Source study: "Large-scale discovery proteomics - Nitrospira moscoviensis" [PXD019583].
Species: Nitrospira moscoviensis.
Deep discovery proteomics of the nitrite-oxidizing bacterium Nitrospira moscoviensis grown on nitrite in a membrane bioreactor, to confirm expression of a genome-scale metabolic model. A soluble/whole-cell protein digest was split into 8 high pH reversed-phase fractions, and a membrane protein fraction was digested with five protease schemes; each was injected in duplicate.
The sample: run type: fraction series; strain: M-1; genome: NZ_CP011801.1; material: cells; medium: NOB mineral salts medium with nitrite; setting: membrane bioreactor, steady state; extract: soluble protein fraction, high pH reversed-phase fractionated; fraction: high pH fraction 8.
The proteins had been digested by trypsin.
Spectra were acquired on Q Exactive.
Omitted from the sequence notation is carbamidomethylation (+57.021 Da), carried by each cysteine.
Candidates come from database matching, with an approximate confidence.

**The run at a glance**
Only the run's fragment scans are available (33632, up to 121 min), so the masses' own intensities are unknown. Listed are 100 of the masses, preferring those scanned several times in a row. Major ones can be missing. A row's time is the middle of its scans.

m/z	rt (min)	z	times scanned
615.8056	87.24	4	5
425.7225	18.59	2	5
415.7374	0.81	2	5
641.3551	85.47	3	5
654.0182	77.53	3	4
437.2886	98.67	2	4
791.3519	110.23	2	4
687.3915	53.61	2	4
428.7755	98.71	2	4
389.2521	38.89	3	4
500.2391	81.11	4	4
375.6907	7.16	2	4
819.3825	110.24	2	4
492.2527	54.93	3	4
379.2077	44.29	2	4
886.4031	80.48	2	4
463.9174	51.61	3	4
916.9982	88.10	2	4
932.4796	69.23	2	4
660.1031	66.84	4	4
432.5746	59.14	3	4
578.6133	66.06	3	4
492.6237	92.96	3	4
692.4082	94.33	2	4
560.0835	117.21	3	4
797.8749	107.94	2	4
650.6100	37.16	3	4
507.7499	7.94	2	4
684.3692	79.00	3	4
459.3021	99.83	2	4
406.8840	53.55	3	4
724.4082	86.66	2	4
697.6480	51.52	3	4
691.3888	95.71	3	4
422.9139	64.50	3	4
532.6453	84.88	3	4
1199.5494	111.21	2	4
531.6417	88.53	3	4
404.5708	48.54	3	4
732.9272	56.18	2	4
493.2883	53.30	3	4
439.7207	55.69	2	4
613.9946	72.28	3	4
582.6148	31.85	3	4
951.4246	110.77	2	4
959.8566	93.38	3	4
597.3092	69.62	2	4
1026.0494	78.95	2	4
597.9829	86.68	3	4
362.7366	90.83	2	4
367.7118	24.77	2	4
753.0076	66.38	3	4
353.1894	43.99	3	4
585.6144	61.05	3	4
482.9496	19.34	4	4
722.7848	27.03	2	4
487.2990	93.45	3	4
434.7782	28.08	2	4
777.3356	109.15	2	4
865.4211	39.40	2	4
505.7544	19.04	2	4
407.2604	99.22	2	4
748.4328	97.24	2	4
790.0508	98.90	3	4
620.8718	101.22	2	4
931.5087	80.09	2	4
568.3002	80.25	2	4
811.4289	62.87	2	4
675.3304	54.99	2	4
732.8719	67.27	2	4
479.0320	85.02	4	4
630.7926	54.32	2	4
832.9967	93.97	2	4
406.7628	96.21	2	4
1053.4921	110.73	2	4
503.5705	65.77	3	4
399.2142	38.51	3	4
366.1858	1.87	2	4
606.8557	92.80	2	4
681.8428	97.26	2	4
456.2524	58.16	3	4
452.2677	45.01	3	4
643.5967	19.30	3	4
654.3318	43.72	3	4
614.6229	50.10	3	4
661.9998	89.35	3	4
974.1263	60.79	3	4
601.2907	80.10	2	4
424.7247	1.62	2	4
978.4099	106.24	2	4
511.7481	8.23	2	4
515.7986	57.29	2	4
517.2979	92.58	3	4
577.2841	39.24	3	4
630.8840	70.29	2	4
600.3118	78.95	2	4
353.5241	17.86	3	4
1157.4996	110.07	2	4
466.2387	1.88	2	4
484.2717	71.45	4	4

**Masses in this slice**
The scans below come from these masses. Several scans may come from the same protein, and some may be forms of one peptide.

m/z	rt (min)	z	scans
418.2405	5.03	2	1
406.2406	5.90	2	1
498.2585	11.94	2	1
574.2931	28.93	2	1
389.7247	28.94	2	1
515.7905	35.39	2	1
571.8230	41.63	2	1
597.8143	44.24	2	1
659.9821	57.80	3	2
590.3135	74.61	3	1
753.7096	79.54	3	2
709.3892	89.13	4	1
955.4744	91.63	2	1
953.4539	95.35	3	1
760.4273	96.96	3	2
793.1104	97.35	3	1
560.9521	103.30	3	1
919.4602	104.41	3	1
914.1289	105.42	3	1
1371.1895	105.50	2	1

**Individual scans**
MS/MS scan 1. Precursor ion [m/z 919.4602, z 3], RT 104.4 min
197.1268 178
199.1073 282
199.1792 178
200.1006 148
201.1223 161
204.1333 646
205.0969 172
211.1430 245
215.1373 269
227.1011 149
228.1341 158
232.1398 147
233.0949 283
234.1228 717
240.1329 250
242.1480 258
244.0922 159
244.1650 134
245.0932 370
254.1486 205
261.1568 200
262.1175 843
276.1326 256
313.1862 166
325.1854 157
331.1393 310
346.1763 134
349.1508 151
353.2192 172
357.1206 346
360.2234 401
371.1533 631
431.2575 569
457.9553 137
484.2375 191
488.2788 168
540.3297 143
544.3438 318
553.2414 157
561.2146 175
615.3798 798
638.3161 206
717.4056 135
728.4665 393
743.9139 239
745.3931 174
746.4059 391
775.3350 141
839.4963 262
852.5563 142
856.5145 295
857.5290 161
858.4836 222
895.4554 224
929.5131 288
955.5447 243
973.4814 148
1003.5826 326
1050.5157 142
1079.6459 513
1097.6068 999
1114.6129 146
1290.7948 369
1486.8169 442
Match: NFSFGPMM[Oxidation]QITPTGDLFQIALAGVGK, probability 0.45 / NFSFGPM[Oxidation]MQITPTGDLFQIALAGVGK, probability 0.40
Positional isomers that this scan does not fully resolve.
From: Outer membrane protein beta-barrel domain-containing protein (NITMOv2_0393, A0A0K2G7H8)
Ions assigned (top candidate):
204.1333  y2
228.1341  internal AGV
234.1228  a2
242.1480  internal LAG
245.0932  b2-17
262.1175  b2
313.1862  internal QIA
331.1393  b3-18
349.1508  b3
360.2234  y4
371.1533  internal PTGD
431.2575  y5
484.2375  internal PTGDL
544.3438  y6
553.2414  b5
615.3798  y7
728.4665  y8
743.9139  y15^2
839.4963  y9-17
856.5145  y9
1003.5826  y10
1486.8169  y15

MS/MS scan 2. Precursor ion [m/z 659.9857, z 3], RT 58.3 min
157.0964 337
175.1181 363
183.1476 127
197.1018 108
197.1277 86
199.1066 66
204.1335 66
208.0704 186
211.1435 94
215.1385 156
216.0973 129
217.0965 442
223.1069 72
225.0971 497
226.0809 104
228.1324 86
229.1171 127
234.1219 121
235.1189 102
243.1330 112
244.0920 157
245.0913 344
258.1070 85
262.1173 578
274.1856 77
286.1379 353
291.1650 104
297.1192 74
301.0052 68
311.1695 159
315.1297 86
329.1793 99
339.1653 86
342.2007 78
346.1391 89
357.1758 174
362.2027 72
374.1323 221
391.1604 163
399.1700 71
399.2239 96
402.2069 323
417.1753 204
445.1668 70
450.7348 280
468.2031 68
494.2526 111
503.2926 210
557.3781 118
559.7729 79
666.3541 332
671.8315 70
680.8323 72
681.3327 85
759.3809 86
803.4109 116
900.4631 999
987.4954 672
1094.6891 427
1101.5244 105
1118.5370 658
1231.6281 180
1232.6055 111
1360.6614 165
Match: FNEAGVEIMSPHYTQVR, probability 0.99
From: Putative Small-conductance mechanosensitive channel MscS (NITMOv2_2519, A0A0K2GEC1)
Ions assigned:
157.0964  internal GV
175.1181  y1
215.1385  internal EI-28
216.0973  internal NE-28
226.0809  internal NE-18
228.1324  internal QV
229.1171  internal VE
234.1219  a2
235.1189  internal PH
243.1330  internal EI
244.0920  internal NE
245.0913  b2-17
258.1070  internal EAG
262.1173  b2
274.1856  y2
286.1379  internal GVE
297.1192  internal NEA-18
311.1695  internal TQV-18
315.1297  internal NEA
329.1793  internal TQV
342.2007  internal VEI
357.1758  internal EAGV
374.1323  b3-17
391.1604  b3
399.2239  internal GVEI
402.2069  y6^2
445.1668  b4-17
450.7348  y7^2
494.2526  y8^2
503.2926  y4
559.7729  y9^2
666.3541  y5
671.8315  y11-18^2
680.8323  y11^2
681.3327  y11^2+i
803.4109  y6
900.4631  y7
987.4954  y8
1118.5370  y9
1231.6281  y10
1360.6614  y11

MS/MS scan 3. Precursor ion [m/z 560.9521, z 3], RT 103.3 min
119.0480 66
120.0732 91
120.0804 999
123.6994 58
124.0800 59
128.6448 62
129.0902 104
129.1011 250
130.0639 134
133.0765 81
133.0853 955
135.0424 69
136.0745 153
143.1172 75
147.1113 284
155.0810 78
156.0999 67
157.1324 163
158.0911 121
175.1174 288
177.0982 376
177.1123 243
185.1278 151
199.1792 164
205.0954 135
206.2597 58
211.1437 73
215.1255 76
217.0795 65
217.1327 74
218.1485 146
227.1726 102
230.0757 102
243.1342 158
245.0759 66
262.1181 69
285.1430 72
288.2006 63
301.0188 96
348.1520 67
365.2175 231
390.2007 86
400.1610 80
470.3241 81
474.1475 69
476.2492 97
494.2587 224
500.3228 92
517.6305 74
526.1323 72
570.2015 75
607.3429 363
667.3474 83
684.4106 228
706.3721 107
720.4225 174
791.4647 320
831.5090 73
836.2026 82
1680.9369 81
Match: GFNDDELVALIEFAK, probability 0.99
From: GTP 3',8-cyclase (moaA, A0A0K2GA69)
Ions assigned:
120.0804  immonium F
129.1011  y1-18
147.1113  y1
177.0982  a2
205.0954  b2
218.1485  y2
348.1520  internal EFA
365.2175  y3
390.2007  internal IEF
474.1475  internal NDDE
476.2492  y4-18
494.2587  y4
607.3429  y5
720.4225  y6
791.4647  y7

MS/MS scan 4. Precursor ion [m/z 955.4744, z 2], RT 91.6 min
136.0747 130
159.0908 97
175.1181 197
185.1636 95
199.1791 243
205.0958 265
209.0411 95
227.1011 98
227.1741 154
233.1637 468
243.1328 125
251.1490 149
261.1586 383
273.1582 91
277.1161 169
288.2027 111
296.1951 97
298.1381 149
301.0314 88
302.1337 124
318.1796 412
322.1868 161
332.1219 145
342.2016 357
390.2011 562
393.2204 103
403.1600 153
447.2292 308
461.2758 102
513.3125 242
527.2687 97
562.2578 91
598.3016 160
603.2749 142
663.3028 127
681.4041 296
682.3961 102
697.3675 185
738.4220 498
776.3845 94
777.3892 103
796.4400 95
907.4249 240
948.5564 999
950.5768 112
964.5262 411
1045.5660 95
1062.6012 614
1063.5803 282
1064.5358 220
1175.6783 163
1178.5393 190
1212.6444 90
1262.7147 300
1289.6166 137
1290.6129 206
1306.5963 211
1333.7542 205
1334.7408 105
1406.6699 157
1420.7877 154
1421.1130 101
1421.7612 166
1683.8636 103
Match: no reliable match
Part of the spectrum fits: LIDFSASINPLGPAPGALR (2+, m/z 955.03): y1 175.1181, b2 227.1741, y2 288.2027, b3 342.2016, y5 513.3125, y7 681.4041, y8 738.4220, y10 948.5564, y11 1062.6012, y13 1262.7147, y14 1333.7542, y15 1420.7877

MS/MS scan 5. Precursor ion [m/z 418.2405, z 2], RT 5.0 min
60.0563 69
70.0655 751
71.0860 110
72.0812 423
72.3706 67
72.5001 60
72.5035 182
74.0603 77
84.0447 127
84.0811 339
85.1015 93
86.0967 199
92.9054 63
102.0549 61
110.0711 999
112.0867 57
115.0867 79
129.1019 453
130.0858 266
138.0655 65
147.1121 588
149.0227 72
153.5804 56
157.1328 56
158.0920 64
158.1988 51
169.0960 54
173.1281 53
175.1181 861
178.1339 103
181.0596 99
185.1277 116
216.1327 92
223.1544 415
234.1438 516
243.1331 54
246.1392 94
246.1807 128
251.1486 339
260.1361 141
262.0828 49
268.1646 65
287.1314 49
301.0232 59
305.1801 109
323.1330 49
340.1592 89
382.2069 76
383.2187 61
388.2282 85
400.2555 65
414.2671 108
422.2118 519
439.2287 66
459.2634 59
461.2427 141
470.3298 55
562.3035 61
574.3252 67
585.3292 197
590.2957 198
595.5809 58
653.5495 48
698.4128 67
Match: HLGNPAVK, probability 0.99
From: Glycosyltransferase 2-like domain-containing protein (NITMOv2_3522, A0A0K2GGF4)
Ions assigned:
70.0655  immonium P
72.0812  immonium V
84.0811  immonium K-17
86.0967  immonium L/I
110.0711  immonium H
129.1019  y1-18
130.0858  y1-17
147.1121  y1
169.0960  internal PA
223.1544  a2
246.1807  y2
251.1486  b2
260.1361  b5^2
268.1646  internal PAV
340.1592  internal GNPA
382.2069  internal LGNP
414.2671  y4
422.2118  b4
562.3035  a6
585.3292  y6
590.2957  b6
698.4128  y7

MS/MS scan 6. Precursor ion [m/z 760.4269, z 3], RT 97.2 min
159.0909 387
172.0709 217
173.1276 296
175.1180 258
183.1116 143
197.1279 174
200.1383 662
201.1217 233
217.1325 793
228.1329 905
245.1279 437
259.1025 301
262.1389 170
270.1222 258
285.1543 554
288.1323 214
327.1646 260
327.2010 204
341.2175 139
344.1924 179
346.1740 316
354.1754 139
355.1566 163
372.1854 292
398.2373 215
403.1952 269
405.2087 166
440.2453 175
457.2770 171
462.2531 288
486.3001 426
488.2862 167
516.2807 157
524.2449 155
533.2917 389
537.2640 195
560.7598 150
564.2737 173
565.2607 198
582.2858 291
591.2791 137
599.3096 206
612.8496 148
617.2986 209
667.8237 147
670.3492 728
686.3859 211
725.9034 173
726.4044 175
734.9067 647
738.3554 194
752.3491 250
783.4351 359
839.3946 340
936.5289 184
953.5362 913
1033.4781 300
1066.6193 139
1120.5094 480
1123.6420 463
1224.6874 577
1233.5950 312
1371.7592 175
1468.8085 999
Match: LSNGLNIVPFTGIGLIHASLDK, probability 0.99
From: Outer membrane protein beta-barrel domain-containing protein (NITMOv2_0393, A0A0K2G7H8)
Ions assigned:
172.0709  internal NG
173.1276  a2
183.1116  b2-18
197.1279  internal VP
200.1383  internal LN-28
201.1217  b2
217.1325  internal PF-28
228.1329  internal LN
245.1279  internal PF
259.1025  internal SNG
262.1389  y2
285.1543  internal NGL
327.1646  y6-17^2
327.2010  internal NIV
341.2175  internal LNI
344.1924  a4
346.1740  internal PFT
354.1754  b4-18
355.1566  b4-17
372.1854  b4
398.2373  internal GLNI
403.1952  internal PFTG
440.2453  y8-17^2
457.2770  internal IVPF
462.2531  y4
516.2807  internal PFTGI
533.2917  y5
582.2858  b6-17
599.3096  b6
612.8496  y12^2
670.3492  y6
686.3859  y13^2
725.9034  y14-18^2
726.4044  y14-18^2+i
734.9067  y14^2
783.4351  y7
953.5362  y9
1066.6193  y10
1123.6420  y11
1224.6874  y12
1371.7592  y13
1468.8085  y14

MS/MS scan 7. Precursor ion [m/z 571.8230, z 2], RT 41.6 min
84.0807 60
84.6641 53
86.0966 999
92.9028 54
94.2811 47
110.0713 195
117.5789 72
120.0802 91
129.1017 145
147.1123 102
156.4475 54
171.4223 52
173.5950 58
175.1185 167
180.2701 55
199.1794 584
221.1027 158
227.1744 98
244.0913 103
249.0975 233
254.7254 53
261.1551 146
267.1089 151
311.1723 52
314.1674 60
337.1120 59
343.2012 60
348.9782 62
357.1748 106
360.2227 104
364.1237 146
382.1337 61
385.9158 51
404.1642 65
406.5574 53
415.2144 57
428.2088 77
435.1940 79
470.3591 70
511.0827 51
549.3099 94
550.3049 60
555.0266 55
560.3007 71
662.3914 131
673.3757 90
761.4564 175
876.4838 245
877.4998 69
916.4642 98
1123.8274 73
Match: LIDQIAEVNK, probability 0.99
From: Putative Radical SAM superfamily protein, Coenzyme PQQ synthesis protein E (NITMOv2_0497, A0A0K2G7K8)
Ions assigned:
84.0807  immonium K-17
86.0966  immonium L/I
129.1017  y1-18
147.1123  y1
199.1794  a2
227.1744  b2
261.1551  y2
314.1674  internal IAE
357.1748  internal IDQ
360.2227  y3
428.2088  internal DQIA
560.3007  y5
916.4642  y8

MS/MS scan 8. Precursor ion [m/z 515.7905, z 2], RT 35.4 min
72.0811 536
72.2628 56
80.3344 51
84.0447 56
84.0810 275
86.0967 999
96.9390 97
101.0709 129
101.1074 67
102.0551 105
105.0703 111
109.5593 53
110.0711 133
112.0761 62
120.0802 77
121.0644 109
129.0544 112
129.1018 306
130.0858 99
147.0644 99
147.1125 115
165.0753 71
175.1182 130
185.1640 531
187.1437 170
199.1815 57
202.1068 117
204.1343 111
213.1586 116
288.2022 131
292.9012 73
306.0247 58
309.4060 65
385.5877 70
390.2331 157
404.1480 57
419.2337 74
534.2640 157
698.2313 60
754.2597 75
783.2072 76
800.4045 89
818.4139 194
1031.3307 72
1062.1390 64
Match: VIEGIESVGK, probability 0.90
From: GTP 3',8-cyclase (moaA, A0A0K2GA69)
Ions assigned:
72.0811  immonium V
84.0447  immonium E-18
84.0810  immonium K-17
86.0967  immonium L/I
101.1074  immonium K
102.0551  immonium E
129.1018  y1-18
130.0858  y1-17
147.1125  y1
185.1640  a2
204.1343  y2
213.1586  b2
390.2331  y4
800.4045  y8-18
818.4139  y8

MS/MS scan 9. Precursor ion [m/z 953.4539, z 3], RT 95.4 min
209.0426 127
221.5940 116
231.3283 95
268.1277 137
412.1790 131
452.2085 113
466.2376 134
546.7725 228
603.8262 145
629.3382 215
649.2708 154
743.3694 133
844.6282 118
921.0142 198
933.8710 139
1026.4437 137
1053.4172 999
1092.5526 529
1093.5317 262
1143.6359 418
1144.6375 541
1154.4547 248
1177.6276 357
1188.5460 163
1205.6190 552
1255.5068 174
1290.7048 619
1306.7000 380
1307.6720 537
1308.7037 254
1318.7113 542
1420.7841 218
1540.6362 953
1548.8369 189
Match: FRLPDGTTFGIIPSTTTPFCAQCDR, probability 0.90
From: GTP 3',8-cyclase (moaA, A0A0K2GA69)
Ions assigned:
546.7725  b10^2
629.3382  b5
649.2708  y5
1053.4172  y8
1092.5526  b10
1154.4547  y9
1177.6276  a11
1205.6190  b11
1255.5068  y10
1290.7048  a12
1318.7113  b12
1540.6362  y13

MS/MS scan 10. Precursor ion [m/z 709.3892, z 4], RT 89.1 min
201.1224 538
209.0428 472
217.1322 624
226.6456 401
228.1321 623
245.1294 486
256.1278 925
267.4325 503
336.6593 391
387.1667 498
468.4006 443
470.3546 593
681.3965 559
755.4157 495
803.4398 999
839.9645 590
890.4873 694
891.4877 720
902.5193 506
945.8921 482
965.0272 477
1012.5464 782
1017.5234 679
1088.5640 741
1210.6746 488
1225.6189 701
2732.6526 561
Relative to scan 6, the neutral mass is about 555.27 Da heavier. Shared peaks include that scan's b2. Shifted by that mass, divided by the ion's charge: scan 6's y4 to 1017.5234 (y10 here), y5 to 1088.5640 (y11 here), y6 to 1225.6189 (y12 here), y12^2 to 890.4873 (y18^2 here), y14^2 to 1012.5464 (y20^2 here).
Match: LSNGLNIVPFTGIGLIHASLDKGTGPSR, probability 0.90
From: Outer membrane protein beta-barrel domain-containing protein (NITMOv2_0393, A0A0K2G7H8)
Ions assigned:
201.1224  b2
228.1321  internal GIG
256.1278  internal TGP
839.9645  y17^2
890.4873  y18^2
891.4877  b9-17
1012.5464  y20^2
1017.5234  y10
1088.5640  y11
1225.6189  y12

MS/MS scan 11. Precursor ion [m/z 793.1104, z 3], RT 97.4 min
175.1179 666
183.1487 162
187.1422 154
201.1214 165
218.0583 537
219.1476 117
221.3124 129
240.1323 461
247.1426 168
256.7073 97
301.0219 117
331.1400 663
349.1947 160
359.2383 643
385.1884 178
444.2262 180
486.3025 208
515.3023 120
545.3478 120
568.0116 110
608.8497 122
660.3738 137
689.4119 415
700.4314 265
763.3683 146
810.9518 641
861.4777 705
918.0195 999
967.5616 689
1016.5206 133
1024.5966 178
Match: GCLLVITGGEPLVRPDILDIAR, probability 0.90
From: Putative Radical SAM superfamily protein, Coenzyme PQQ synthesis protein E (NITMOv2_0497, A0A0K2G7K8)
Ions assigned:
175.1179  y1
218.0583  b2
331.1400  b3
359.2383  y3
444.2262  b4
689.4119  y12^2
700.4314  y6
810.9518  y15^2
861.4777  y16^2
918.0195  y17^2
967.5616  y18^2

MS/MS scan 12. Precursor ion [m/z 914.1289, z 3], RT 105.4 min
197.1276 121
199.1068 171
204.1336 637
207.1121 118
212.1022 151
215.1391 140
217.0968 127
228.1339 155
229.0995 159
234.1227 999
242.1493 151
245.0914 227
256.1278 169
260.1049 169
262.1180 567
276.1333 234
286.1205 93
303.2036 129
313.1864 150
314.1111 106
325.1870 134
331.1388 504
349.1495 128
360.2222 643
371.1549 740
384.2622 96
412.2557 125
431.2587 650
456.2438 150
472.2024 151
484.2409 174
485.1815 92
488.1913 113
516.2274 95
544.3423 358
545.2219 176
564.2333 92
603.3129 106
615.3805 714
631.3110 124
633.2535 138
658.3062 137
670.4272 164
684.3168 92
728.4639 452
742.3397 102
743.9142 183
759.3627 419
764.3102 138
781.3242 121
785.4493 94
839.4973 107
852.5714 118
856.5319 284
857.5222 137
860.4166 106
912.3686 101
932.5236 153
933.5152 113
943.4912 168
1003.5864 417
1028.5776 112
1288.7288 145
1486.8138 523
Match: NFSFGPMMQITPTGDLFQIALAGVGK, probability 0.99
From: Outer membrane protein beta-barrel domain-containing protein (NITMOv2_0393, A0A0K2G7H8)
Ions assigned:
197.1276  internal IT-18
199.1068  internal TP
204.1336  y2
215.1391  internal IT
228.1339  internal AGV
229.0995  internal PM
234.1227  a2
242.1493  internal QI
245.0914  b2-17
256.1278  internal PTG
260.1049  internal MQ
262.1180  b2
276.1333  internal FQ
286.1205  internal GPM
303.2036  y3
313.1864  internal QIA
331.1388  b3-18
349.1495  b3
360.2222  y4
371.1549  internal PTGD
431.2587  y5
484.2409  internal PTGDL
544.3423  y6
615.3805  y7
631.3110  internal PTGDLF
728.4639  y8
743.9142  y15^2
764.3102  b7-17
781.3242  b7
839.4973  y9-17
856.5319  y9
912.3686  b8
1003.5864  y10
1288.7288  y13
1486.8138  y15

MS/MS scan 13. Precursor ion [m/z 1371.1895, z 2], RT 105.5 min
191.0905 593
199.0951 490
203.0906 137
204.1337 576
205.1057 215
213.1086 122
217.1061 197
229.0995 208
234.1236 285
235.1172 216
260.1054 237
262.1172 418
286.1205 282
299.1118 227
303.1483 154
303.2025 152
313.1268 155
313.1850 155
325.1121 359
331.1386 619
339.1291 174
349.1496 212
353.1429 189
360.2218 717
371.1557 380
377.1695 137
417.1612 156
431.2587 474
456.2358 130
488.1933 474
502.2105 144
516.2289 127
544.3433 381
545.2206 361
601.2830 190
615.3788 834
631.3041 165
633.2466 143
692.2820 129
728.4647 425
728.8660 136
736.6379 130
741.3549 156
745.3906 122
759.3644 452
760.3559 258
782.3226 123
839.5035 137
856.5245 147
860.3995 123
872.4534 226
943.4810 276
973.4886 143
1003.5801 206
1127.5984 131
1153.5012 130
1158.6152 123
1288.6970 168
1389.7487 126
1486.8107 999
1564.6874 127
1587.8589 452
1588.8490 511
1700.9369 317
Match: NFSFGPMMQITPTGDLFQIALAGVGK at M+1, probability 0.99
From: Outer membrane protein beta-barrel domain-containing protein (NITMOv2_0393, A0A0K2G7H8)
Ions assigned:
204.1337  y2
229.0995  internal PM
234.1236  a2
260.1054  internal MQ
262.1172  b2
286.1205  internal GPM
303.2025  y3
313.1850  internal QIA
331.1386  b3-18
349.1496  b3
360.2218  y4
371.1557  internal PTGD
417.1612  internal GPMM
431.2587  y5
488.1933  internal PMMQ
544.3433  y6
601.2830  internal PMMQI
615.3788  y7
631.3041  internal PTGDLF
728.4647  y8
839.5035  y9-17
856.5245  y9
1003.5801  y10
1153.5012  b10
1288.6970  y13
1389.7487  y14
1486.8107  y15
1587.8589  y16
1588.8490  y16+i
1700.9369  y17

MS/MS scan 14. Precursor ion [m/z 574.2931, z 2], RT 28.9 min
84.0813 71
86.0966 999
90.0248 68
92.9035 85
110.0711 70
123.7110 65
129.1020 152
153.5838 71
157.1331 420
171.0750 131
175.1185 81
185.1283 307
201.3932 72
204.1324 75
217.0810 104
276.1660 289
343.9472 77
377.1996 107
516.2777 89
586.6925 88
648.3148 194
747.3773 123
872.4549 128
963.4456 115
Match: IADTVGDVTEK, probability 0.90
From: Putative Small-conductance mechanosensitive channel MscS (NITMOv2_2519, A0A0K2GEC1)
Ions assigned:
84.0813  immonium K-17
86.0966  immonium L/I
129.1020  y1-18
157.1331  a2
185.1283  b2
217.0810  internal DT
377.1996  y3
648.3148  y6
747.3773  y7
963.4456  y9

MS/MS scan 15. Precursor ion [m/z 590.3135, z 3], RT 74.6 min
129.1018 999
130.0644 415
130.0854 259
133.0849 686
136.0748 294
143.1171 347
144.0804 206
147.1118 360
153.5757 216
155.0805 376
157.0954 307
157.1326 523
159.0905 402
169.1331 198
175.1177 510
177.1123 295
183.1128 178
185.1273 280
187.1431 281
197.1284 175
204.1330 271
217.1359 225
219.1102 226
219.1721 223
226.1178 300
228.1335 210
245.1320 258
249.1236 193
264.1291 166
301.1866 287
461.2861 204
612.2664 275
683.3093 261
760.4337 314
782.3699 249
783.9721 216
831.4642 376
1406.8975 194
Match: GVPGAWEAAVAGIEASKR, probability 0.90
From: Putative Radical SAM superfamily protein, Coenzyme PQQ synthesis protein E (NITMOv2_0497, A0A0K2G7K8)
Ions assigned:
129.1018  a2
157.0954  b2
159.0905  immonium W
175.1177  y1
226.1178  internal PGA
228.1335  internal VAG
461.2861  y4
760.4337  y7
831.4642  y8

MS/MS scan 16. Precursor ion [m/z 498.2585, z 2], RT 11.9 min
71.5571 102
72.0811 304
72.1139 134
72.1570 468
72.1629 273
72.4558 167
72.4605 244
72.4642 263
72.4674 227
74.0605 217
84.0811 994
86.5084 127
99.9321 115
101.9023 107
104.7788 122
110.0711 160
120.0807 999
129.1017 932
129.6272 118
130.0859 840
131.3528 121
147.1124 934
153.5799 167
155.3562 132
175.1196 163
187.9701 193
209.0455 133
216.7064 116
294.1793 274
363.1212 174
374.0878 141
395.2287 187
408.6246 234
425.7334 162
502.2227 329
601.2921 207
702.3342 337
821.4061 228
Match: SREEVTFK, probability 0.99
From: Putative Small-conductance mechanosensitive channel MscS (NITMOv2_2519, A0A0K2GEC1)
Ions assigned:
72.0811  immonium V
74.0605  immonium T
84.0811  immonium K-17
120.0807  immonium F
129.1017  y1-18
130.0859  y1-17
147.1124  y1
294.1793  y2
395.2287  y3
502.2227  b4
601.2921  b5
702.3342  b6

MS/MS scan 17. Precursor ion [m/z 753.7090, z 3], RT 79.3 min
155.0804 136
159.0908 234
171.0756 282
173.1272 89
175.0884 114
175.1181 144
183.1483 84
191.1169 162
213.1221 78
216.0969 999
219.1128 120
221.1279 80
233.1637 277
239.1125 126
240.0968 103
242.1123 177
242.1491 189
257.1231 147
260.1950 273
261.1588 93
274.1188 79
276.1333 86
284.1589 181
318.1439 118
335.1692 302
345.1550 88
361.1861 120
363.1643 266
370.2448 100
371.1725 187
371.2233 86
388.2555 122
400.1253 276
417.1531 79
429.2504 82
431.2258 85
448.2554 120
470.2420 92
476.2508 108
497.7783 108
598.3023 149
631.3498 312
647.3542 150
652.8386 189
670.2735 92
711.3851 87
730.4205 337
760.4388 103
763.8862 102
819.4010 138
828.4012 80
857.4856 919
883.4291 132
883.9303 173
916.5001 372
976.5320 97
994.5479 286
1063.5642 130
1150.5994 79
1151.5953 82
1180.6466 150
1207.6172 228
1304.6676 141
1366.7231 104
Match: SGAFLQQCWSVHPLCVQIK at M+1, probability 0.98
From: Uncharacterized protein (NITMOv2_0582, A0A0K2G7T6)
Ions assigned:
159.0908  immonium W
216.0969  b3
260.1950  y2
276.1333  internal GAF
335.1692  a4
345.1550  b4-18
363.1643  b4
370.2448  y3-18
371.1725  internal PLC
371.2233  y3-17
388.2555  y3
417.1531  internal QQC
429.2504  y7^2
448.2554  a5
470.2420  internal PLCV
476.2508  b5
497.7783  y8^2
598.3023  internal PLCVQ
647.3542  y5
711.3851  internal PLCVQI
760.4388  y6
763.8862  y12^2
819.4010  y13-17^2
857.4856  y7
883.4291  y14-17^2
883.9303  y14-17^2+i
994.5479  y8
1180.6466  y10
1366.7231  y11

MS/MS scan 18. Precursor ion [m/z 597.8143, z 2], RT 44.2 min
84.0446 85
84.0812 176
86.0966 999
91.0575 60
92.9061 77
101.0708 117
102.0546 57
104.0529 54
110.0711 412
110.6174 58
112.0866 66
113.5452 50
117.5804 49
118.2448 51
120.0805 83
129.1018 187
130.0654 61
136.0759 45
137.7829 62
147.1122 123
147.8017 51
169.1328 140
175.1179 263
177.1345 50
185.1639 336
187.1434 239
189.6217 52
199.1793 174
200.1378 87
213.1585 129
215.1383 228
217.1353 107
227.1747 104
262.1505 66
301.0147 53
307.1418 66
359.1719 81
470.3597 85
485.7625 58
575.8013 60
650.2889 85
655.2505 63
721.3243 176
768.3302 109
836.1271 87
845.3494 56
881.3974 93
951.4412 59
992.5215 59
Match: TLVLICTSCK, probability 0.99
From: Uncharacterized protein (NITMOv2_0582, A0A0K2G7T6)
Ions assigned:
84.0812  immonium K-17
86.0966  immonium L/I
129.1018  y1-18
147.1122  y1
187.1434  a2
215.1383  b2
307.1418  y2
655.2505  y5
768.3302  y6

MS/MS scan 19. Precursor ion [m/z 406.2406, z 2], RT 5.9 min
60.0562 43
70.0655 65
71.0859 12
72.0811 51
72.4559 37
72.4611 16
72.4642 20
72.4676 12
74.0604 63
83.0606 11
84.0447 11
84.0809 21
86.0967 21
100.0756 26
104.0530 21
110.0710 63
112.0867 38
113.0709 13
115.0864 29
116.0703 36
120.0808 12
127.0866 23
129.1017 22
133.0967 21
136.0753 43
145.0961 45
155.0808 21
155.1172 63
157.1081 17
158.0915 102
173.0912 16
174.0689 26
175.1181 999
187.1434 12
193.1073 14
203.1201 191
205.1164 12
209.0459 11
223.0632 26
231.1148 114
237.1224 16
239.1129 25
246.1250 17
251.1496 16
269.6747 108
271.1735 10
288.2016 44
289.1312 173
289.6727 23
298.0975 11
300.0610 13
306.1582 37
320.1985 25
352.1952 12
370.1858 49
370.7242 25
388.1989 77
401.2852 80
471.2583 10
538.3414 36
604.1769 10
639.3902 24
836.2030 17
Match: ATTHILR, probability 0.99
From: Putative Small-conductance mechanosensitive channel MscS (NITMOv2_2519, A0A0K2GEC1)
Ions assigned:
74.0604  immonium T
86.0967  immonium L/I
110.0710  immonium H
112.0867  immonium R-17
145.0961  a2
155.0808  b2-18
157.1081  y1-18
158.0915  y1-17
173.0912  b2
175.1181  y1
239.1129  internal TH
251.1496  internal HI
269.6747  y4^2
271.1735  y2-17
288.2016  y2
320.1985  y5^2
352.1952  internal THI
370.7242  y6^2
401.2852  y3
538.3414  y4
639.3902  y5

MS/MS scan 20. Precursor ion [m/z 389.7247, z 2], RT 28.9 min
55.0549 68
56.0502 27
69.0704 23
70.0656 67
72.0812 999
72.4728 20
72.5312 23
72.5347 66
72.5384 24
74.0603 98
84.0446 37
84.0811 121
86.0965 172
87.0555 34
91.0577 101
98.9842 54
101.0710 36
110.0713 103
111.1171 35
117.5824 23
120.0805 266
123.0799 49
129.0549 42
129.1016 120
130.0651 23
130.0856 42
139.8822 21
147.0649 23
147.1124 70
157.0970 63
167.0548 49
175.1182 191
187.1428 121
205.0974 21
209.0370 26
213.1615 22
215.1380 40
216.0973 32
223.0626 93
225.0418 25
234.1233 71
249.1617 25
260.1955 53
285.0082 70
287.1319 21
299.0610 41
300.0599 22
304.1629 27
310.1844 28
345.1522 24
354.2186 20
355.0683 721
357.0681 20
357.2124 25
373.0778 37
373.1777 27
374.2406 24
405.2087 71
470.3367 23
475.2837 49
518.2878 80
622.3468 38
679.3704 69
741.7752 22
Match: VGFTNLK, probability 0.99
From: GTP 3',8-cyclase (moaA, A0A0K2GA69)
Ions assigned:
72.0812  immonium V
74.0603  immonium T
84.0811  immonium K-17
86.0965  immonium L/I
87.0555  immonium N
120.0805  immonium F
129.1016  a2
130.0856  y1-17
147.1124  y1
157.0970  b2
205.0974  internal GF
216.0973  internal TN
260.1955  y2
304.1629  b3
357.2124  y3-17
374.2406  y3
405.2087  b4
475.2837  y4
622.3468  y5
679.3704  y6

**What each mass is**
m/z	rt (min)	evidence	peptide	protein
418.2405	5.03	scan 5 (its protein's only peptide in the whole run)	HLGNPAVK	Glycosyltransferase 2-like domain-containing protein (A0A0K2GGF4) (rests on one peptide)
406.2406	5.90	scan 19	ATTHILR	Putative Small-conductance mechanosensitive channel MscS (A0A0K2GEC1)
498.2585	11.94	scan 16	SREEVTFK	Putative Small-conductance mechanosensitive channel MscS (A0A0K2GEC1)
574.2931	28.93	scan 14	IADTVGDVTEK	Putative Small-conductance mechanosensitive channel MscS (A0A0K2GEC1)
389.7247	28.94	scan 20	VGFTNLK	moaA
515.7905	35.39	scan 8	VIEGIESVGK	moaA
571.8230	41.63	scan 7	LIDQIAEVNK	Putative Radical SAM superfamily protein, Coenzyme PQQ synthesis protein E (A0A0K2G7K8)
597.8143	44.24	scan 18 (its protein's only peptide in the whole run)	TLVLICTSCK	Uncharacterized protein (A0A0K2G7T6) (rests on one peptide)
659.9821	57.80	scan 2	FNEAGVEIMSPHYTQVR	Putative Small-conductance mechanosensitive channel MscS (A0A0K2GEC1)
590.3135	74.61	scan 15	GVPGAWEAAVAGIEASKR	Putative Radical SAM superfamily protein, Coenzyme PQQ synthesis protein E (A0A0K2G7K8)
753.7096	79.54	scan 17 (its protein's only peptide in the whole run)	SGAFLQQCWSVHPLCVQIK at M+1	Uncharacterized protein (A0A0K2G7T6) (rests on one peptide)
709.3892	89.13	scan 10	LSNGLNIVPFTGIGLIHASLDKGTGPSR	Outer membrane protein beta-barrel domain-containing protein (A0A0K2G7H8)
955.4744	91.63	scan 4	not assigned	-
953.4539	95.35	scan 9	FRLPDGTTFGIIPSTTTPFCAQCDR	moaA
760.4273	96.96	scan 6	LSNGLNIVPFTGIGLIHASLDK	Outer membrane protein beta-barrel domain-containing protein (A0A0K2G7H8)
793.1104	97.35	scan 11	GCLLVITGGEPLVRPDILDIAR	Putative Radical SAM superfamily protein, Coenzyme PQQ synthesis protein E (A0A0K2G7K8)
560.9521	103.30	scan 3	GFNDDELVALIEFAK	moaA
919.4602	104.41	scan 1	NFSFGPMM[Oxidation]QITPTGDLFQIALAGVGK (site uncertain)	Outer membrane protein beta-barrel domain-containing protein (A0A0K2G7H8)
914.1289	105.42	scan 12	NFSFGPMMQITPTGDLFQIALAGVGK	Outer membrane protein beta-barrel domain-containing protein (A0A0K2G7H8)
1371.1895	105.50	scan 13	NFSFGPMMQITPTGDLFQIALAGVGK at M+1	Outer membrane protein beta-barrel domain-containing protein (A0A0K2G7H8)

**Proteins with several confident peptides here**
- Scans 1, 6, 10, 12 and 13: 3 peptides of Outer membrane protein beta-barrel domain-containing protein (NITMOv2_0393, A0A0K2G7H8). These scans cover residues 63-88 and 93-120 of its 181 residues.
- Scans 2, 14, 16 and 19: 4 peptides of Putative Small-conductance mechanosensitive channel MscS (NITMOv2_2519, A0A0K2GEC1). These scans cover residues 133-140, 373-383, 449-455 and 500-516 of its 554 residues.
- Scans 3, 8, 9 and 20: 4 peptides of GTP 3',8-cyclase (moaA, A0A0K2GA69). These scans cover residues 151-167, 175-189 and 245-269 of its 354 residues.
- Scans 7, 11 and 15: 3 peptides of Putative Radical SAM superfamily protein, Coenzyme PQQ synthesis protein E (NITMOv2_0497, A0A0K2G7K8). These scans cover residues 88-119 and 170-187 of its 460 residues.
- Scans 17 and 18: 2 peptides of Uncharacterized protein (NITMOv2_0582, A0A0K2G7T6). These scans cover residues 7-25 and 32-41 of its 123 residues.